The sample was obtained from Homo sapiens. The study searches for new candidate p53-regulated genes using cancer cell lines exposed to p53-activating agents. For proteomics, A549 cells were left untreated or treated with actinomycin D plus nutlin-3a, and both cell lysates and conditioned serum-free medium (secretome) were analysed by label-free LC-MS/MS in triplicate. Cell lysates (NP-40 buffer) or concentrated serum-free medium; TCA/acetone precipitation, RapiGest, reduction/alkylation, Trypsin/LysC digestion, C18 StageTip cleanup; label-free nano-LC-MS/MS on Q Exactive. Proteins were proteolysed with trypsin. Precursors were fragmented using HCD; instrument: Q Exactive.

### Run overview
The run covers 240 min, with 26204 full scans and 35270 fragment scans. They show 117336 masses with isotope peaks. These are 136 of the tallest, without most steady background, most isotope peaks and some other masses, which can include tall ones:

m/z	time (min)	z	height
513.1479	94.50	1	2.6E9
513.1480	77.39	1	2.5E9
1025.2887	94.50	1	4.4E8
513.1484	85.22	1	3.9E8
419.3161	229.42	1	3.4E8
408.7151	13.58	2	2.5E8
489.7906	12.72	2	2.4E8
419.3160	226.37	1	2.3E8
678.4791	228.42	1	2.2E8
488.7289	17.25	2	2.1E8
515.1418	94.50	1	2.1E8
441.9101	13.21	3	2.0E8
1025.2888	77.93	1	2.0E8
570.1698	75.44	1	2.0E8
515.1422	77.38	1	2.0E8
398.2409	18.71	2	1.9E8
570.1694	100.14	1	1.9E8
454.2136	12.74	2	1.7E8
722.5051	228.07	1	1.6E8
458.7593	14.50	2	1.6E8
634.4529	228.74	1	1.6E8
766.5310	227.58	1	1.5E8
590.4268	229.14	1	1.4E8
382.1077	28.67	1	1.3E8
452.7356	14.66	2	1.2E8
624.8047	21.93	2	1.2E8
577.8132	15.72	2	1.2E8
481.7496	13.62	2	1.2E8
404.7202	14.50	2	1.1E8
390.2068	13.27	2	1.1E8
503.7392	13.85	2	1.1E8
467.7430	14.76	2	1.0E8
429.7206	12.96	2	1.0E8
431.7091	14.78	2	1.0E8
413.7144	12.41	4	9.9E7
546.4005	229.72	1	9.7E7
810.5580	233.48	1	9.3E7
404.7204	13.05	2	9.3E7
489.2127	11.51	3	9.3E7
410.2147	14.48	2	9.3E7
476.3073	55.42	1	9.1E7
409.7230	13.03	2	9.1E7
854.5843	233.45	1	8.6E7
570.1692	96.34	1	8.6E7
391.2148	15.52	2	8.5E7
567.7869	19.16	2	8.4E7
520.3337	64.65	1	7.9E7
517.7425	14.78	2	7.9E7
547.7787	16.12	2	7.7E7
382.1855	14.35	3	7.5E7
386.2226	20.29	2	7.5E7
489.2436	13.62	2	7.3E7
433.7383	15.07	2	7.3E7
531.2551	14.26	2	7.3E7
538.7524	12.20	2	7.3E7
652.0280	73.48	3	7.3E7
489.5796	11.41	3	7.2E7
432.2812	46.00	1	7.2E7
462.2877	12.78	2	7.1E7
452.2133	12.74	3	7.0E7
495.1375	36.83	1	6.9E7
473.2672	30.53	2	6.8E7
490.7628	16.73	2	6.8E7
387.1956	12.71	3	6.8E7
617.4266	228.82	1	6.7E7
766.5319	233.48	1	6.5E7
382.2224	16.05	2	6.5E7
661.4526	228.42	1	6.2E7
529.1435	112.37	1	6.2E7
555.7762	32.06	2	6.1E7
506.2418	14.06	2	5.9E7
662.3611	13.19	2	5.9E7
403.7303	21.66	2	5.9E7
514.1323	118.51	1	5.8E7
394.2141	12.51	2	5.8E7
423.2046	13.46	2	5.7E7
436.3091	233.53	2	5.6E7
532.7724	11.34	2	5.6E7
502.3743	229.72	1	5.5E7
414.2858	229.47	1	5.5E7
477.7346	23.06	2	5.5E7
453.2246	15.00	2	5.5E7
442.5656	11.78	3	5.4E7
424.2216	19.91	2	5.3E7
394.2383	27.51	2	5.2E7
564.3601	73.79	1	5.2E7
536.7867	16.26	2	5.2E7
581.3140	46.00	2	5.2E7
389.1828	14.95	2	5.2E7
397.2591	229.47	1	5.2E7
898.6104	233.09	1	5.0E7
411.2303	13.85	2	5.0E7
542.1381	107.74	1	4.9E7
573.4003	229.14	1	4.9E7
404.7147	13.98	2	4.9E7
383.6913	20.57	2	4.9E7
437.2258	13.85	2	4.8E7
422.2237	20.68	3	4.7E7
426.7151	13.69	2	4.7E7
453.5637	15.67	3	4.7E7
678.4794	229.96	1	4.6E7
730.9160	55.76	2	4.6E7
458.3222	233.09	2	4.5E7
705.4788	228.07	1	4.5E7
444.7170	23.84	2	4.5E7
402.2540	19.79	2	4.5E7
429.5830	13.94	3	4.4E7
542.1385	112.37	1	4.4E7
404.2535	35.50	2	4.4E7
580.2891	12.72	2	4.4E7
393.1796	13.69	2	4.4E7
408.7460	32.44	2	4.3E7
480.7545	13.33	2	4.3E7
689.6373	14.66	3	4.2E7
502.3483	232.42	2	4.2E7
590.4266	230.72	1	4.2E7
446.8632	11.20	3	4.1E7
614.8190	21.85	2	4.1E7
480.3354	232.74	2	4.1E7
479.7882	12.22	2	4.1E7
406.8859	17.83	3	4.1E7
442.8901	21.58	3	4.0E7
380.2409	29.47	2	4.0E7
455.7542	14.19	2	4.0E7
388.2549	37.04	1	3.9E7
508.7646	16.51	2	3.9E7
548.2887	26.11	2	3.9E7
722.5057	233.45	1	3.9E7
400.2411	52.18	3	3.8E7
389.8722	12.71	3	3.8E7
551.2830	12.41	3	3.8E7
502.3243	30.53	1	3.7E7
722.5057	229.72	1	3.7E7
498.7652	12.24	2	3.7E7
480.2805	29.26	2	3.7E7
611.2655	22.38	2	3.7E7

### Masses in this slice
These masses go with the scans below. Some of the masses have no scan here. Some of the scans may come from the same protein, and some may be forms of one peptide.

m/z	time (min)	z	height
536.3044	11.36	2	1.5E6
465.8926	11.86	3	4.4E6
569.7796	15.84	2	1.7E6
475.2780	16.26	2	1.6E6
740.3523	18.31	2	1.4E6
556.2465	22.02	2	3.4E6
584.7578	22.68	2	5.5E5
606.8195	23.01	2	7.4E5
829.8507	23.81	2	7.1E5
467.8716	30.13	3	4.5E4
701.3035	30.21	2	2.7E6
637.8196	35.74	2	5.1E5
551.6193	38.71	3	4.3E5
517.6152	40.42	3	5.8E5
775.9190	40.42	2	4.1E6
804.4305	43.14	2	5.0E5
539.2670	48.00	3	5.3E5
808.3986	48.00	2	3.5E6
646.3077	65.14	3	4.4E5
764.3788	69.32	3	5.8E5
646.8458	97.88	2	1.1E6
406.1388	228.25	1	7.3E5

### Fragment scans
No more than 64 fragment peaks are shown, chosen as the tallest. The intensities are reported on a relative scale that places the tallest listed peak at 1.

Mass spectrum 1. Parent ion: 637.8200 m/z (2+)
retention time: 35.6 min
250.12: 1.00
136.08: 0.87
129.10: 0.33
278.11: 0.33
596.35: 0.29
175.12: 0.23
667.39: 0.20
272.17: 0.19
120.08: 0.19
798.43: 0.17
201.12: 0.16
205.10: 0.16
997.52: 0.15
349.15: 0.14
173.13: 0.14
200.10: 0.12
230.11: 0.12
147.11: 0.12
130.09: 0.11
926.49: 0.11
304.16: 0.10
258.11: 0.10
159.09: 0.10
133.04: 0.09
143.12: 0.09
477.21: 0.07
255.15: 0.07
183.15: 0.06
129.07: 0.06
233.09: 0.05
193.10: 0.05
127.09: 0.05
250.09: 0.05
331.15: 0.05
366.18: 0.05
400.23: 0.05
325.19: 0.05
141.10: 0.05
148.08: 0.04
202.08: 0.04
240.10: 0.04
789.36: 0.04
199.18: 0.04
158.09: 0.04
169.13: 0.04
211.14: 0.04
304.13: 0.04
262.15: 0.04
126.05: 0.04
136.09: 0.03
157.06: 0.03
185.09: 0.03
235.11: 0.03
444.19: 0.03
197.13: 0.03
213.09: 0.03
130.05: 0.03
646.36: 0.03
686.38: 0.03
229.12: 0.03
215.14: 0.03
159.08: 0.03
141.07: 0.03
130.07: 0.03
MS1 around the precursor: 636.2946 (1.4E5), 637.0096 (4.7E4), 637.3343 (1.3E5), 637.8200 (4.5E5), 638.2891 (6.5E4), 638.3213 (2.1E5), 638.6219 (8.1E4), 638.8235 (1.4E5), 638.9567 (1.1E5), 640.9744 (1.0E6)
Leading candidate: (cam)-GYAQMAPVQPR, 65%
Matched peaks:
136.08  imm. Y
158.09  y1-NH3
169.13  int. PV-CO
175.12  y1
197.13  int. PV
200.10  int. AQ
235.11  int. YA
250.12  a2
255.15  y2-NH3
272.17  y2
278.11  b2
325.19  int. PVQ
331.15  int. AQM
349.15  b3
400.23  y3
477.21  b4
596.35  y5
667.39  y6
798.43  y7
926.49  y8
997.52  y9

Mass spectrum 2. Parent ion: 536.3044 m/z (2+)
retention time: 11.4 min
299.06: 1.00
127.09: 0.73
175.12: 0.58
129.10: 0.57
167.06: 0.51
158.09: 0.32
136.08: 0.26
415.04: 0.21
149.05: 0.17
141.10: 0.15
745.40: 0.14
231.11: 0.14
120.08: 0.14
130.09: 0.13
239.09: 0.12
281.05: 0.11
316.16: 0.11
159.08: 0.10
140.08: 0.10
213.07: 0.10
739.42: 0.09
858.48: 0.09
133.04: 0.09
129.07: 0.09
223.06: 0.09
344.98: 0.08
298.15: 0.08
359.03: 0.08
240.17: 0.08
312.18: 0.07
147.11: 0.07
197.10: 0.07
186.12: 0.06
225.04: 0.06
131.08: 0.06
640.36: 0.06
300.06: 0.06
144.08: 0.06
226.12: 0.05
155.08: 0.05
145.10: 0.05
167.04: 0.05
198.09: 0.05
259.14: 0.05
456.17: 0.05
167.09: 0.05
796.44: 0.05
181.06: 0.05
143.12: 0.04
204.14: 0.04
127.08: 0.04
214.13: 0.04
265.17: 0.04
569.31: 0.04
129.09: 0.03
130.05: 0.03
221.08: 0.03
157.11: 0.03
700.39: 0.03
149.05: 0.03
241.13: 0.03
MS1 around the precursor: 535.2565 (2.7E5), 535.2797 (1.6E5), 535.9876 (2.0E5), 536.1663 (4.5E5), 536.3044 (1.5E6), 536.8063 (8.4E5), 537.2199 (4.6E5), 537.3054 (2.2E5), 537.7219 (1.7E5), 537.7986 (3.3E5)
Leading candidate: (cam)-RLGGQAVGTR, 75%
Matched peaks:
157.11  y1-H2O
158.09  y1-NH3
175.12  y1
214.13  b1
259.14  y2-NH3
316.16  y3-NH3
640.36  b6
739.42  b7
745.40  y8
796.44  b8
858.48  y9

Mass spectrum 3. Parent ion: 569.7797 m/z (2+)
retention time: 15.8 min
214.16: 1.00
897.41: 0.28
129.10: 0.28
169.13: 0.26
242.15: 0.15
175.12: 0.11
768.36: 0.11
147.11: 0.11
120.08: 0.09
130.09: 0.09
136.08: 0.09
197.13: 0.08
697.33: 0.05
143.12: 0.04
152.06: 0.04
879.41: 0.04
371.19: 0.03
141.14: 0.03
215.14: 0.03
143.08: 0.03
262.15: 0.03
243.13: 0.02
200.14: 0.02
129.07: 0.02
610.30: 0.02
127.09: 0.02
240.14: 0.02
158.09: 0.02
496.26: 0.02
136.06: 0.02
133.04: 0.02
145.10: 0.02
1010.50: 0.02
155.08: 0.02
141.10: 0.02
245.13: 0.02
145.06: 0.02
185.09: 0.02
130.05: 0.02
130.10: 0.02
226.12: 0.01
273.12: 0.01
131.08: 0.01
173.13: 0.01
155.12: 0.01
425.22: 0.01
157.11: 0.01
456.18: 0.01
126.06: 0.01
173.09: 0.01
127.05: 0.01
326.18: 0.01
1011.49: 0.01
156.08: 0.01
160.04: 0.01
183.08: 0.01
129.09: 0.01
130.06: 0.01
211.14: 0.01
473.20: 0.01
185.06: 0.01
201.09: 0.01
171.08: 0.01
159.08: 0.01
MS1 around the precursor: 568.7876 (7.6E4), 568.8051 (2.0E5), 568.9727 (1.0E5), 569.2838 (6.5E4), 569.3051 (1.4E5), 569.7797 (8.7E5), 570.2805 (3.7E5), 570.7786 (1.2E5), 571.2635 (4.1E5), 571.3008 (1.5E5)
Leading candidate: (cam)-AIEASNAYSR, 85%
Matched peaks:
129.07  b1
131.08  int. AS-CO
136.08  imm. Y
157.11  y1-H2O
158.09  y1-NH3
159.08  int. AS
173.09  int. EA-CO
175.12  y1
183.08  int. EA-H2O
201.09  int. EA
214.16  a2
215.14  int. IE-CO
242.15  b2
243.13  int. IE
245.13  y2-NH3
262.15  y2
273.12  int. ASN
371.19  b3
425.22  y3
496.26  y4
610.30  y5
697.33  y6
768.36  y7
879.41  y8-H2O
897.41  y8
1010.50  y9

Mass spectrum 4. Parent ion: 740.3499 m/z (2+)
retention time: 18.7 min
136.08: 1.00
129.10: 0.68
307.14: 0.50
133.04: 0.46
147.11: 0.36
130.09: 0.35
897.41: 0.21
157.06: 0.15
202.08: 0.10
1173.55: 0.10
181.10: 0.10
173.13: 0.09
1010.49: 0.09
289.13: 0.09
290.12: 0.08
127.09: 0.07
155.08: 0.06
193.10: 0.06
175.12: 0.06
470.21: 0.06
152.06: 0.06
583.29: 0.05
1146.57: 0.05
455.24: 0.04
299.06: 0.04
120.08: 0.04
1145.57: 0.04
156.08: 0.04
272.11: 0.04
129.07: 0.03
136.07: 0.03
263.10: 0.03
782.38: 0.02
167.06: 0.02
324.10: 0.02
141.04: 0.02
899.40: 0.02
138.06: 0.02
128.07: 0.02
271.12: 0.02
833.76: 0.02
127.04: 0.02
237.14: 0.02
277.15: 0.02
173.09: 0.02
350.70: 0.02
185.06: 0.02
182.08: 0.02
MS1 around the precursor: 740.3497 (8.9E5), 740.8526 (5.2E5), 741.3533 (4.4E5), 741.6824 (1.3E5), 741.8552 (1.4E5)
Leading candidate: (cam)-GSPRPTEDLYC(cam)K, 70%
Matched peaks:
129.10  y1-H2O
130.09  y1-NH3
133.04  imm. C(cam)
136.08  imm. Y
147.11  y1
202.08  b2
277.15  int. LY
289.13  y2-H2O
290.12  y2-NH3
307.14  y2
324.10  int. YC(cam)
455.24  b4
470.21  y3
583.29  y4
782.38  b7
897.41  b8
1010.49  b9
1145.57  a10
1146.57  a10 isotope
1173.55  b10

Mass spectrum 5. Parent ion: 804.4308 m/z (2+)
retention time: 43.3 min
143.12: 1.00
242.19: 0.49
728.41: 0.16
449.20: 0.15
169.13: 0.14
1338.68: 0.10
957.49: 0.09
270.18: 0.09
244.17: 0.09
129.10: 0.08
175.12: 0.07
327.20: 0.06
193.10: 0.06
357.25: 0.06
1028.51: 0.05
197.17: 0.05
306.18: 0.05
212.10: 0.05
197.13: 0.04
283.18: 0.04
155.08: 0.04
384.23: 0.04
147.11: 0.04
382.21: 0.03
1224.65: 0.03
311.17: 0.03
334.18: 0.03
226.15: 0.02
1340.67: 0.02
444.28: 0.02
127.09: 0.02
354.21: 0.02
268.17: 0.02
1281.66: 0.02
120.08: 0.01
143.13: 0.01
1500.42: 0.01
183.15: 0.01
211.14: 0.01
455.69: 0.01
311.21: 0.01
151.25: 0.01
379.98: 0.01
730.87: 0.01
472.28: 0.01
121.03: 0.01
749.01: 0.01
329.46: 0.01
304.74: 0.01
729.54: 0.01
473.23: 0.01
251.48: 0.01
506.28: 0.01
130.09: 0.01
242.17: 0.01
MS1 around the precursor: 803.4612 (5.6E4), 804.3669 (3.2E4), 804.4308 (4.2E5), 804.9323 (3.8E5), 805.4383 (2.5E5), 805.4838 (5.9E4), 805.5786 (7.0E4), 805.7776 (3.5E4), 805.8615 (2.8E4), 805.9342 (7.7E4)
Leading candidate: (cam)-LVGGPVAGGDPNQTIR, 40%
Matched peaks:
127.09  int. GP-CO
143.12  a1
155.08  int. GP
169.13  int. PV-CO
175.12  y1
197.13  int. PV
212.10  int. PN
242.19  a2
268.17  int. PVA
270.18  b2
311.17  int. VGGP
327.20  b3
382.21  int. PVAGG
384.23  b4
728.41  y6
957.49  y9
1028.51  y10
1281.66  y13
1338.68  y14

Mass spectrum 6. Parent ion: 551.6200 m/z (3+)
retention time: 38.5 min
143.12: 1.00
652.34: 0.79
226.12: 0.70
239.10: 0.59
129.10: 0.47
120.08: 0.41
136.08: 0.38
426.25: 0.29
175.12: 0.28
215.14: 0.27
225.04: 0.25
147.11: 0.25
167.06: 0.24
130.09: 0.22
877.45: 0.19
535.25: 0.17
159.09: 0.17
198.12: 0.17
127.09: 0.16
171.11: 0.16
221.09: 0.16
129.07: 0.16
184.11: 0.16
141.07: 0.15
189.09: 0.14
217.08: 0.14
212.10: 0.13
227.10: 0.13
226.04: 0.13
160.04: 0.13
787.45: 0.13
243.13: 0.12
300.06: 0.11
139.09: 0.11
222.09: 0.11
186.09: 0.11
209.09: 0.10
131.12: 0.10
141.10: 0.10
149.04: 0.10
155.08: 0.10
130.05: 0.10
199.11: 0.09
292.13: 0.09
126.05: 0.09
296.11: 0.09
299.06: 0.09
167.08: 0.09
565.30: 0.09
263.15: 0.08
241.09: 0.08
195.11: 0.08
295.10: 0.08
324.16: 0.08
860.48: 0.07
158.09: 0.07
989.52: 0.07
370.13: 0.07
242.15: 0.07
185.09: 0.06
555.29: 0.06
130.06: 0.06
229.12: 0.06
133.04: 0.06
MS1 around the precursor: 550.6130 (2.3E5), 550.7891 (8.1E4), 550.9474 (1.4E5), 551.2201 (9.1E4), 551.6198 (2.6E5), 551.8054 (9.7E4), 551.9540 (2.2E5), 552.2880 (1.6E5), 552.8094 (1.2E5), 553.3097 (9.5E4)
Leading candidate: (cam)-GPPPELQPQPEGPPR, 70%
Matched peaks:
158.09  y1-NH3
175.12  y1
184.11  a2
212.10  b2
426.25  y4
535.25  b5
555.29  y5
652.34  y6
877.45  y8

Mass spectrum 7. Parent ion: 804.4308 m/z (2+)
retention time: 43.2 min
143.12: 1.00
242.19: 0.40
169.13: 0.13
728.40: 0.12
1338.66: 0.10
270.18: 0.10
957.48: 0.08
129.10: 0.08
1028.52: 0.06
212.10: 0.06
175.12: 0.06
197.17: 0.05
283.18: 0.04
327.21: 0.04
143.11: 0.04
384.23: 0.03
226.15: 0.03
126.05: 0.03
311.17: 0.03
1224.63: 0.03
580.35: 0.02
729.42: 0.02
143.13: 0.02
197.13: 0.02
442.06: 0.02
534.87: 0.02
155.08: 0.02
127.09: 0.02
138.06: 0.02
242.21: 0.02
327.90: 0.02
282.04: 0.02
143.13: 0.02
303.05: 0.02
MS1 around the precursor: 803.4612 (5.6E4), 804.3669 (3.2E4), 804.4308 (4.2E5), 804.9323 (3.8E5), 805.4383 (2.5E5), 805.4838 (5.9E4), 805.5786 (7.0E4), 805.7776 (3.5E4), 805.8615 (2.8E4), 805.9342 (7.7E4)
Leading candidate: (cam)-LVGGPVAGGDPNQTIR, 40%
Matched peaks:
127.09  int. GP-CO
143.12  a1
155.08  int. GP
169.13  int. PV-CO
175.12  y1
197.13  int. PV
212.10  int. PN
242.19  a2
270.18  b2
311.17  int. VGGP
327.21  b3
384.23  b4
580.35  b6
728.40  y6
957.48  y9
1028.52  y10
1224.63  y12

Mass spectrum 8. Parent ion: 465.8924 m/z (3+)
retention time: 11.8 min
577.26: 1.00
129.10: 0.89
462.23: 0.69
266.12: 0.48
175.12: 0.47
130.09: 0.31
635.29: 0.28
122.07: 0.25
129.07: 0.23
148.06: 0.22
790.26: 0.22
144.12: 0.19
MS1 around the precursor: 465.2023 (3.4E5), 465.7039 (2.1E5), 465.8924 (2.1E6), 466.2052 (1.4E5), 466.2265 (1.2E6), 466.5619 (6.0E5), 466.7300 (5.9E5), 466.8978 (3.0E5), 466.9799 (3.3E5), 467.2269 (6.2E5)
Leading candidate: (cam)-AHPASNAIDGTER, 75% or AH(cam)PASNAIDGTER, 15%
These differ only in where the modification sits.
Matched peaks (best match):
129.07  b1
175.12  y1
266.12  b2
462.23  y4
577.26  y5
635.29  b6

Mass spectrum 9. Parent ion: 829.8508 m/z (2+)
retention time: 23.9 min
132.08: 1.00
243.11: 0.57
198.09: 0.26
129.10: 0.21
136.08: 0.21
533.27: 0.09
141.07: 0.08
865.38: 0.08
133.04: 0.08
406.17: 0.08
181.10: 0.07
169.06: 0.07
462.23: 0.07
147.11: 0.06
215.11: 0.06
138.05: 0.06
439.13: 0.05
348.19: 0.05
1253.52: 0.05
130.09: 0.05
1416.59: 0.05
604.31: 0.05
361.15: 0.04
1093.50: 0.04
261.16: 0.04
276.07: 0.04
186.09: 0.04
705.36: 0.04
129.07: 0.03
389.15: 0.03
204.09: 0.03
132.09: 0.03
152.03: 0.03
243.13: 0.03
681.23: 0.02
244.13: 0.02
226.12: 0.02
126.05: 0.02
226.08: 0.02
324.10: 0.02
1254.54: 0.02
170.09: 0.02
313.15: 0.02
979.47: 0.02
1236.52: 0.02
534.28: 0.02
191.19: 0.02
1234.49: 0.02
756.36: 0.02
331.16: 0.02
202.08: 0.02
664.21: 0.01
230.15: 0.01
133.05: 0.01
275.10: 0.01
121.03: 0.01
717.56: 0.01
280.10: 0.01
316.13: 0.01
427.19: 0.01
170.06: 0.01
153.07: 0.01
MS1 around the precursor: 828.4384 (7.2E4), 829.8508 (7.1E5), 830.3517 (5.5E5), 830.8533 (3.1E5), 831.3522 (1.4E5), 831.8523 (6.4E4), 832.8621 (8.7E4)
Leading candidate: (cam)-GQYC(cam)DIC(cam)TAANSNK, 65%
Matched peaks:
129.10  y1-H2O
130.09  y1-NH3
133.04  imm. C(cam)
136.08  imm. Y
147.11  y1
186.09  int. AN
202.08  int. NS
215.11  a2
226.08  b2-NH3
243.11  b2
244.13  y2-NH3
261.16  y2
276.07  int. C(cam)D
324.10  int. YC(cam)
331.16  y3-NH3
348.19  y3
389.15  b3-NH3
406.17  b3
439.13  int. YC(cam)D
462.23  y4
533.27  y5
604.31  y6
664.21  b5-NH3
681.23  b5
705.36  y7
865.38  y8
1093.50  y10
1253.52  y11
1416.59  y12

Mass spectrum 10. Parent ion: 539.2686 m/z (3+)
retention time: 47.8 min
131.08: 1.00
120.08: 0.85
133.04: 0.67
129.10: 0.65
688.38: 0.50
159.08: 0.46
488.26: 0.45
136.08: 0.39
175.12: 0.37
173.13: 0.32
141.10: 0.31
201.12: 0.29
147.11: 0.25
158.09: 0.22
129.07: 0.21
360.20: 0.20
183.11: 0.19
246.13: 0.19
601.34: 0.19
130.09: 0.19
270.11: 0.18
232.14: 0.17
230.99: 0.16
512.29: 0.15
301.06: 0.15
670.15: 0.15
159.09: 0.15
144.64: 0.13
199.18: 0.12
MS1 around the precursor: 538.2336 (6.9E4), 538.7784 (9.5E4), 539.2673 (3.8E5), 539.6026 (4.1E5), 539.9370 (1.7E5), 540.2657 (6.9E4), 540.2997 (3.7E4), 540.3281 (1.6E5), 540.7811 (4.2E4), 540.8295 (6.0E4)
Leading candidate: ASPDGLC(cam)QVSLQQGR, 99%
Matched peaks:
131.08  a2
133.04  imm. C(cam)
158.09  y1-NH3
159.08  b2
175.12  y1
232.14  y2
270.11  int. PDG
360.20  y3
488.26  y4
601.34  y5
688.38  y6

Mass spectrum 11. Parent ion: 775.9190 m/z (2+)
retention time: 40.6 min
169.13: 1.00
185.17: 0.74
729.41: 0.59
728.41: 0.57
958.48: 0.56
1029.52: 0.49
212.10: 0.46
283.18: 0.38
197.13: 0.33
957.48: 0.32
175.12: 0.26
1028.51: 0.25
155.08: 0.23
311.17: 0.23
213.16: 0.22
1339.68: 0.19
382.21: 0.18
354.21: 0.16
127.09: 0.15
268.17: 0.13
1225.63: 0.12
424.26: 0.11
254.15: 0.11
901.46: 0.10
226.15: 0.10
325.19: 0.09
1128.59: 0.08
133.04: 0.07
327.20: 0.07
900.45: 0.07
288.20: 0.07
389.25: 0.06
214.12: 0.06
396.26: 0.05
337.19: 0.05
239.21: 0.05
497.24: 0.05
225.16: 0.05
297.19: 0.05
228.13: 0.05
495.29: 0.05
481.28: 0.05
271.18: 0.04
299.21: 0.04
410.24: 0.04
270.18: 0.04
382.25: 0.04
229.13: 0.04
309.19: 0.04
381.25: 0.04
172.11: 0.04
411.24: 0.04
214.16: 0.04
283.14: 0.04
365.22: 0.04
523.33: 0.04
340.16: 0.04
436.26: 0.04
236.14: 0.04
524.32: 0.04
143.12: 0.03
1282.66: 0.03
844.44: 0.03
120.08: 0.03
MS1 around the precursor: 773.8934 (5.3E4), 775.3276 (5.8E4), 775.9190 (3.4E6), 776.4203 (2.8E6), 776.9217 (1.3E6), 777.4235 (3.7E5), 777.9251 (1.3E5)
Leading candidate: LVGGPVAGGDPNQTIR, 99%
Matched peaks:
175.12  y1
185.17  a2
212.10  int. GGP
213.16  b2
214.12  int. VGG
228.13  int. VAG
254.15  int. GPV
268.17  int. PVA
270.18  b3
271.18  y2-NH3
288.20  y2
299.21  a4
309.19  b4-H2O
311.17  int. VGGP
325.19  int. GPVA
327.20  b4
340.16  int. PNQ
382.21  int. PVAGG
389.25  y3
396.26  a5
424.26  b5
497.24  int. PVAGGD
523.33  b6
728.41  y6
900.45  y8
957.48  y9
1028.51  y10

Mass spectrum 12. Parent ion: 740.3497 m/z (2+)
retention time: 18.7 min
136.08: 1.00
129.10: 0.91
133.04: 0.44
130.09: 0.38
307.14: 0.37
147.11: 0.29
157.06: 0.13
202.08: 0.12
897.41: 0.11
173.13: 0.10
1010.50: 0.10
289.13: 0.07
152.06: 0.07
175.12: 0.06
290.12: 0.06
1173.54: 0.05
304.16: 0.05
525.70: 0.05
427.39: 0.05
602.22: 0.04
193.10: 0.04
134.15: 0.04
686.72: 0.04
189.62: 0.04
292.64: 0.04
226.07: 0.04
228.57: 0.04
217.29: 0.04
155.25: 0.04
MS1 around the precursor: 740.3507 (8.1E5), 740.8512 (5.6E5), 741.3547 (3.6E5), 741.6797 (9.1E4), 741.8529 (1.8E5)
Leading candidate: (cam)-GSPRPTEDLYC(cam)K, 35%
Matched peaks:
129.10  y1-H2O
130.09  y1-NH3
133.04  imm. C(cam)
136.08  imm. Y
147.11  y1
202.08  b2
289.13  y2-H2O
290.12  y2-NH3
307.14  y2
897.41  b8
1010.50  b9
1173.54  b10

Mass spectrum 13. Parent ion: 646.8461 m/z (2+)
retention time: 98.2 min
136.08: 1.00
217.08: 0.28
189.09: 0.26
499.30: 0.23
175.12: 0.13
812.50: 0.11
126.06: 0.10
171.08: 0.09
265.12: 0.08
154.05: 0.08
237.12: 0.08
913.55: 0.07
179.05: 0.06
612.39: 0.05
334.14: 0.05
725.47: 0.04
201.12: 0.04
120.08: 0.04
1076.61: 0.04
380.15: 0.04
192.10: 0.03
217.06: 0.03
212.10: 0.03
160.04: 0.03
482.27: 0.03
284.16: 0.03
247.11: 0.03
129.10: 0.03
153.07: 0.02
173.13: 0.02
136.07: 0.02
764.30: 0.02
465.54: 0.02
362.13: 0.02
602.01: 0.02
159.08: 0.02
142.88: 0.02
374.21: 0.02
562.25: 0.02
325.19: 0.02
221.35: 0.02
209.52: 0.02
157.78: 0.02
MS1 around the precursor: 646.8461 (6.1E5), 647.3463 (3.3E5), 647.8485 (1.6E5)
Leading candidate: SEYTSLIPNLR, 99%
Matched peaks:
136.08  imm. Y
173.13  int. SL-CO
175.12  y1
189.09  a2
201.12  int. SL
212.10  int. PN
217.08  b2
237.12  int. YT-CO
247.11  int. YT-H2O
265.12  int. YT
362.13  b3-H2O
380.15  b3
482.27  y4-NH3
499.30  y4
612.39  y5
725.47  y6
812.50  y7
913.55  y8
1076.61  y9

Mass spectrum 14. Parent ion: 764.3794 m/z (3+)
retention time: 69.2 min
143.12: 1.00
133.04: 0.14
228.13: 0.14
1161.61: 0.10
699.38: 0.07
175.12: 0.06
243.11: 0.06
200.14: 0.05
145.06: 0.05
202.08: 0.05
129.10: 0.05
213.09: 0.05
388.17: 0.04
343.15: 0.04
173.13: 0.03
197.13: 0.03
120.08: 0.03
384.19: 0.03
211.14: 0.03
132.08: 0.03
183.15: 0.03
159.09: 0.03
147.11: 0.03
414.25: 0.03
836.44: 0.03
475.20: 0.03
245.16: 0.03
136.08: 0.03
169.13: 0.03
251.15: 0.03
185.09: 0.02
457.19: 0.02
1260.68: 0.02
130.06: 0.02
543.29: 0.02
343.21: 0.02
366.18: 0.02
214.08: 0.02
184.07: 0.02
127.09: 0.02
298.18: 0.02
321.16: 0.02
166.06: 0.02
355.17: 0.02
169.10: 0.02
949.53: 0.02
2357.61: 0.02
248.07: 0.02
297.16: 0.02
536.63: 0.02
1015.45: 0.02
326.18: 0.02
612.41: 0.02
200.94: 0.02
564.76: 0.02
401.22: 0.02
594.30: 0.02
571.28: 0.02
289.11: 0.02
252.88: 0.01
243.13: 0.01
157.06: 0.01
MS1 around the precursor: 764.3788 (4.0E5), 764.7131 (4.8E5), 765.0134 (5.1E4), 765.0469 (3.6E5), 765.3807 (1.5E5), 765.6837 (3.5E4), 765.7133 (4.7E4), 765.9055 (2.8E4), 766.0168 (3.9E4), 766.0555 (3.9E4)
Leading candidate: (cam)-LGC(cam)SLNQNSVPDIHGVEAPAR, 70%
Matched peaks:
133.04  imm. C(cam)
143.12  a1
169.10  int. AP
169.13  int. VP-CO
175.12  y1
184.07  int. NS-H2O
185.09  int. PD-CO
197.13  int. VP
200.14  a2
202.08  int. NS
213.09  int. PD
228.13  b2
243.11  int. NQ
248.07  int. C(cam)S
251.15  int. IH
343.21  y3
366.18  int. DIH
388.17  b3
414.25  y4
457.19  b4-H2O
475.20  b4
543.29  y5
699.38  y7
836.44  y8
949.53  y9
1161.61  y11
1260.68  y12

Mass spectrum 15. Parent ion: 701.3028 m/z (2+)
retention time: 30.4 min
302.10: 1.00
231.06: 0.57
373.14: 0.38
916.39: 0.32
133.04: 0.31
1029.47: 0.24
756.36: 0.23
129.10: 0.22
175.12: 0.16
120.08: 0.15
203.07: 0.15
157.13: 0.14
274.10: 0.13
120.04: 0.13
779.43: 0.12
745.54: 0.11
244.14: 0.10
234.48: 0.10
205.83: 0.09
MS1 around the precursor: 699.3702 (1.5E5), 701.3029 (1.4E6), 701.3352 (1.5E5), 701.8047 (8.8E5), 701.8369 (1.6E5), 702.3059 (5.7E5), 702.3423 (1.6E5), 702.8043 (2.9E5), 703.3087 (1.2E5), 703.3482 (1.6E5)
Leading candidate: DDAAIC(cam)TTEYSR, 99%
Matched peaks:
133.04  imm. C(cam)
175.12  y1
203.07  a2
231.06  b2
244.14  y2-H2O
274.10  a3
302.10  b3
373.14  b4
756.36  y6
916.39  y7
1029.47  y8

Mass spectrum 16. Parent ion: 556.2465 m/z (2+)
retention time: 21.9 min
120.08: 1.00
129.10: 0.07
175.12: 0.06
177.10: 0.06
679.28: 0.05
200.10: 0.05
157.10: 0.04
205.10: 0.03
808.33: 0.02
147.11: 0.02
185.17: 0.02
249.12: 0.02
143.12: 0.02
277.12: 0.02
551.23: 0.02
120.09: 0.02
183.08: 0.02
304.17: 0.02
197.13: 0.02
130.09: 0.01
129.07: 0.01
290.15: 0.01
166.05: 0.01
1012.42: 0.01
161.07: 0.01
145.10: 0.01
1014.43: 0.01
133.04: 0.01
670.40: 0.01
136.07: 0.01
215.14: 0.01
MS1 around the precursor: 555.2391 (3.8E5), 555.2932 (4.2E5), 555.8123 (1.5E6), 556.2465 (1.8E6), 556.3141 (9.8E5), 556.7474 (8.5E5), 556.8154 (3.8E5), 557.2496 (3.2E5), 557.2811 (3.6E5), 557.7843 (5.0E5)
Leading candidate: VGFEGATC(cam)DR, 99%
Matched peaks:
120.08  imm. F
129.07  int. GA
129.10  a2
133.04  imm. C(cam)
157.10  b2
175.12  y1
177.10  int. GF-CO
205.10  int. GF
249.12  int. FE-CO
277.12  int. FE
290.15  y2
304.17  b3
551.23  y4
679.28  y6
808.33  y7
1012.42  y9

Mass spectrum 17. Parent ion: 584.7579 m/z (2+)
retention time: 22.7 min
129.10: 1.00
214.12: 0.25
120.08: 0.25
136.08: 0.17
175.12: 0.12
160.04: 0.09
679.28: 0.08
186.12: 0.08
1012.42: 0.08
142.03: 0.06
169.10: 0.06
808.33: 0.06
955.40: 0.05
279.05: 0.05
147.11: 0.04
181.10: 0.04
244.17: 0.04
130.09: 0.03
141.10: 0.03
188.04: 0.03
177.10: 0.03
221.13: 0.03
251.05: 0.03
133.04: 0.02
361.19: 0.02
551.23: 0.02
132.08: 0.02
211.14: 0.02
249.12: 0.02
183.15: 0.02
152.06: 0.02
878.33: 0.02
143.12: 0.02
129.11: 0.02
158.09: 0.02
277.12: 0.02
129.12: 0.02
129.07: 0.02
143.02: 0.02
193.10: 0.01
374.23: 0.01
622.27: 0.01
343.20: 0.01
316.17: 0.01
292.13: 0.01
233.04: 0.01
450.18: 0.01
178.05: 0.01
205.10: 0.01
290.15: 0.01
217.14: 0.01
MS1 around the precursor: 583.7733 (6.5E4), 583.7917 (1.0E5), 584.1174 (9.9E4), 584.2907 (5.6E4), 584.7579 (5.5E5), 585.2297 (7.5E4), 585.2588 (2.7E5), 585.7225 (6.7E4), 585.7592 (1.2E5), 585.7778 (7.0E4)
Against scan 16, this peptide measures about 57.02 Da heavier. Recurring here: that scan's y1, y2, y4, y6, y7 and y9. Moved by the same mass: that scan's b2 to 214.12, b3 to 361.19.
Leading candidate: (cam)-VGFEGATC(cam)DR, 85%
Matched peaks:
120.08  imm. F
129.07  int. GA
129.10  a1
133.04  imm. C(cam)
158.09  y1-NH3
175.12  y1
177.10  int. GF-CO
186.12  a2
205.10  int. GF
214.12  b2
249.12  int. FE-CO
277.12  int. FE
290.15  y2
361.19  b3
450.18  y3
551.23  y4
622.27  y5
679.28  y6
808.33  y7
955.40  y8
1012.42  y9

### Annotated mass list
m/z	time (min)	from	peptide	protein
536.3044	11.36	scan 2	(cam)-RLGGQAVGTR (uncertain)	LAMA5, if the peptide is right
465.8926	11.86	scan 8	(cam)-AHPASNAIDGTER (site uncertain)	LAMA5
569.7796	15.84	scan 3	(cam)-AIEASNAYSR	LAMA5
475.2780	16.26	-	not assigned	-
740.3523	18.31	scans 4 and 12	(cam)-GSPRPTEDLYC(cam)K (uncertain)	LAMA5, if the peptide is right
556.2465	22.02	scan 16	VGFEGATC(cam)DR	LAMA5
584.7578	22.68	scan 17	(cam)-VGFEGATC(cam)DR	LAMA5
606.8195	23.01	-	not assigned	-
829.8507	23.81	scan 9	(cam)-GQYC(cam)DIC(cam)TAANSNK (uncertain)	LAMA5, if the peptide is right
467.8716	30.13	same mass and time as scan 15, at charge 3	DDAAIC(cam)TTEYSR	LAMA5
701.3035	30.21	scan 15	DDAAIC(cam)TTEYSR	LAMA5
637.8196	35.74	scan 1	(cam)-GYAQMAPVQPR (uncertain)	LAMA5, if the peptide is right
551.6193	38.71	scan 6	(cam)-GPPPELQPQPEGPPR (uncertain)	LAMA5, if the peptide is right
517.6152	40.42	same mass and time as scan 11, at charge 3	LVGGPVAGGDPNQTIR	LAMA5
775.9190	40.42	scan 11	LVGGPVAGGDPNQTIR	LAMA5
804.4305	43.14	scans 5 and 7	(cam)-LVGGPVAGGDPNQTIR (only a guess)	LAMA5, if the peptide is right
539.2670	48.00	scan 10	ASPDGLC(cam)QVSLQQGR	LAMA5
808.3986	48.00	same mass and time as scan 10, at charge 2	ASPDGLC(cam)QVSLQQGR	LAMA5
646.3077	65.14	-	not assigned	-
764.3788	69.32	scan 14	(cam)-LGC(cam)SLNQNSVPDIHGVEAPAR (uncertain)	DAG1, if the peptide is right
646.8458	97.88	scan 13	SEYTSLIPNLR	LDLR
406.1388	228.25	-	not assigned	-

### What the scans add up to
- Scans 3, 8, 10, 11, 15, 16 and 17: 6 peptides of Laminin subunit alpha-5 (LAMA5, O15230). These scans cover residues 84-99, 114-126, 210-221, 564-573, 2518-2527 and 3166-3180 of its 3695 residues. Scans 1, 2, 4, 5, 6, 7, 9 and 12 may belong here too.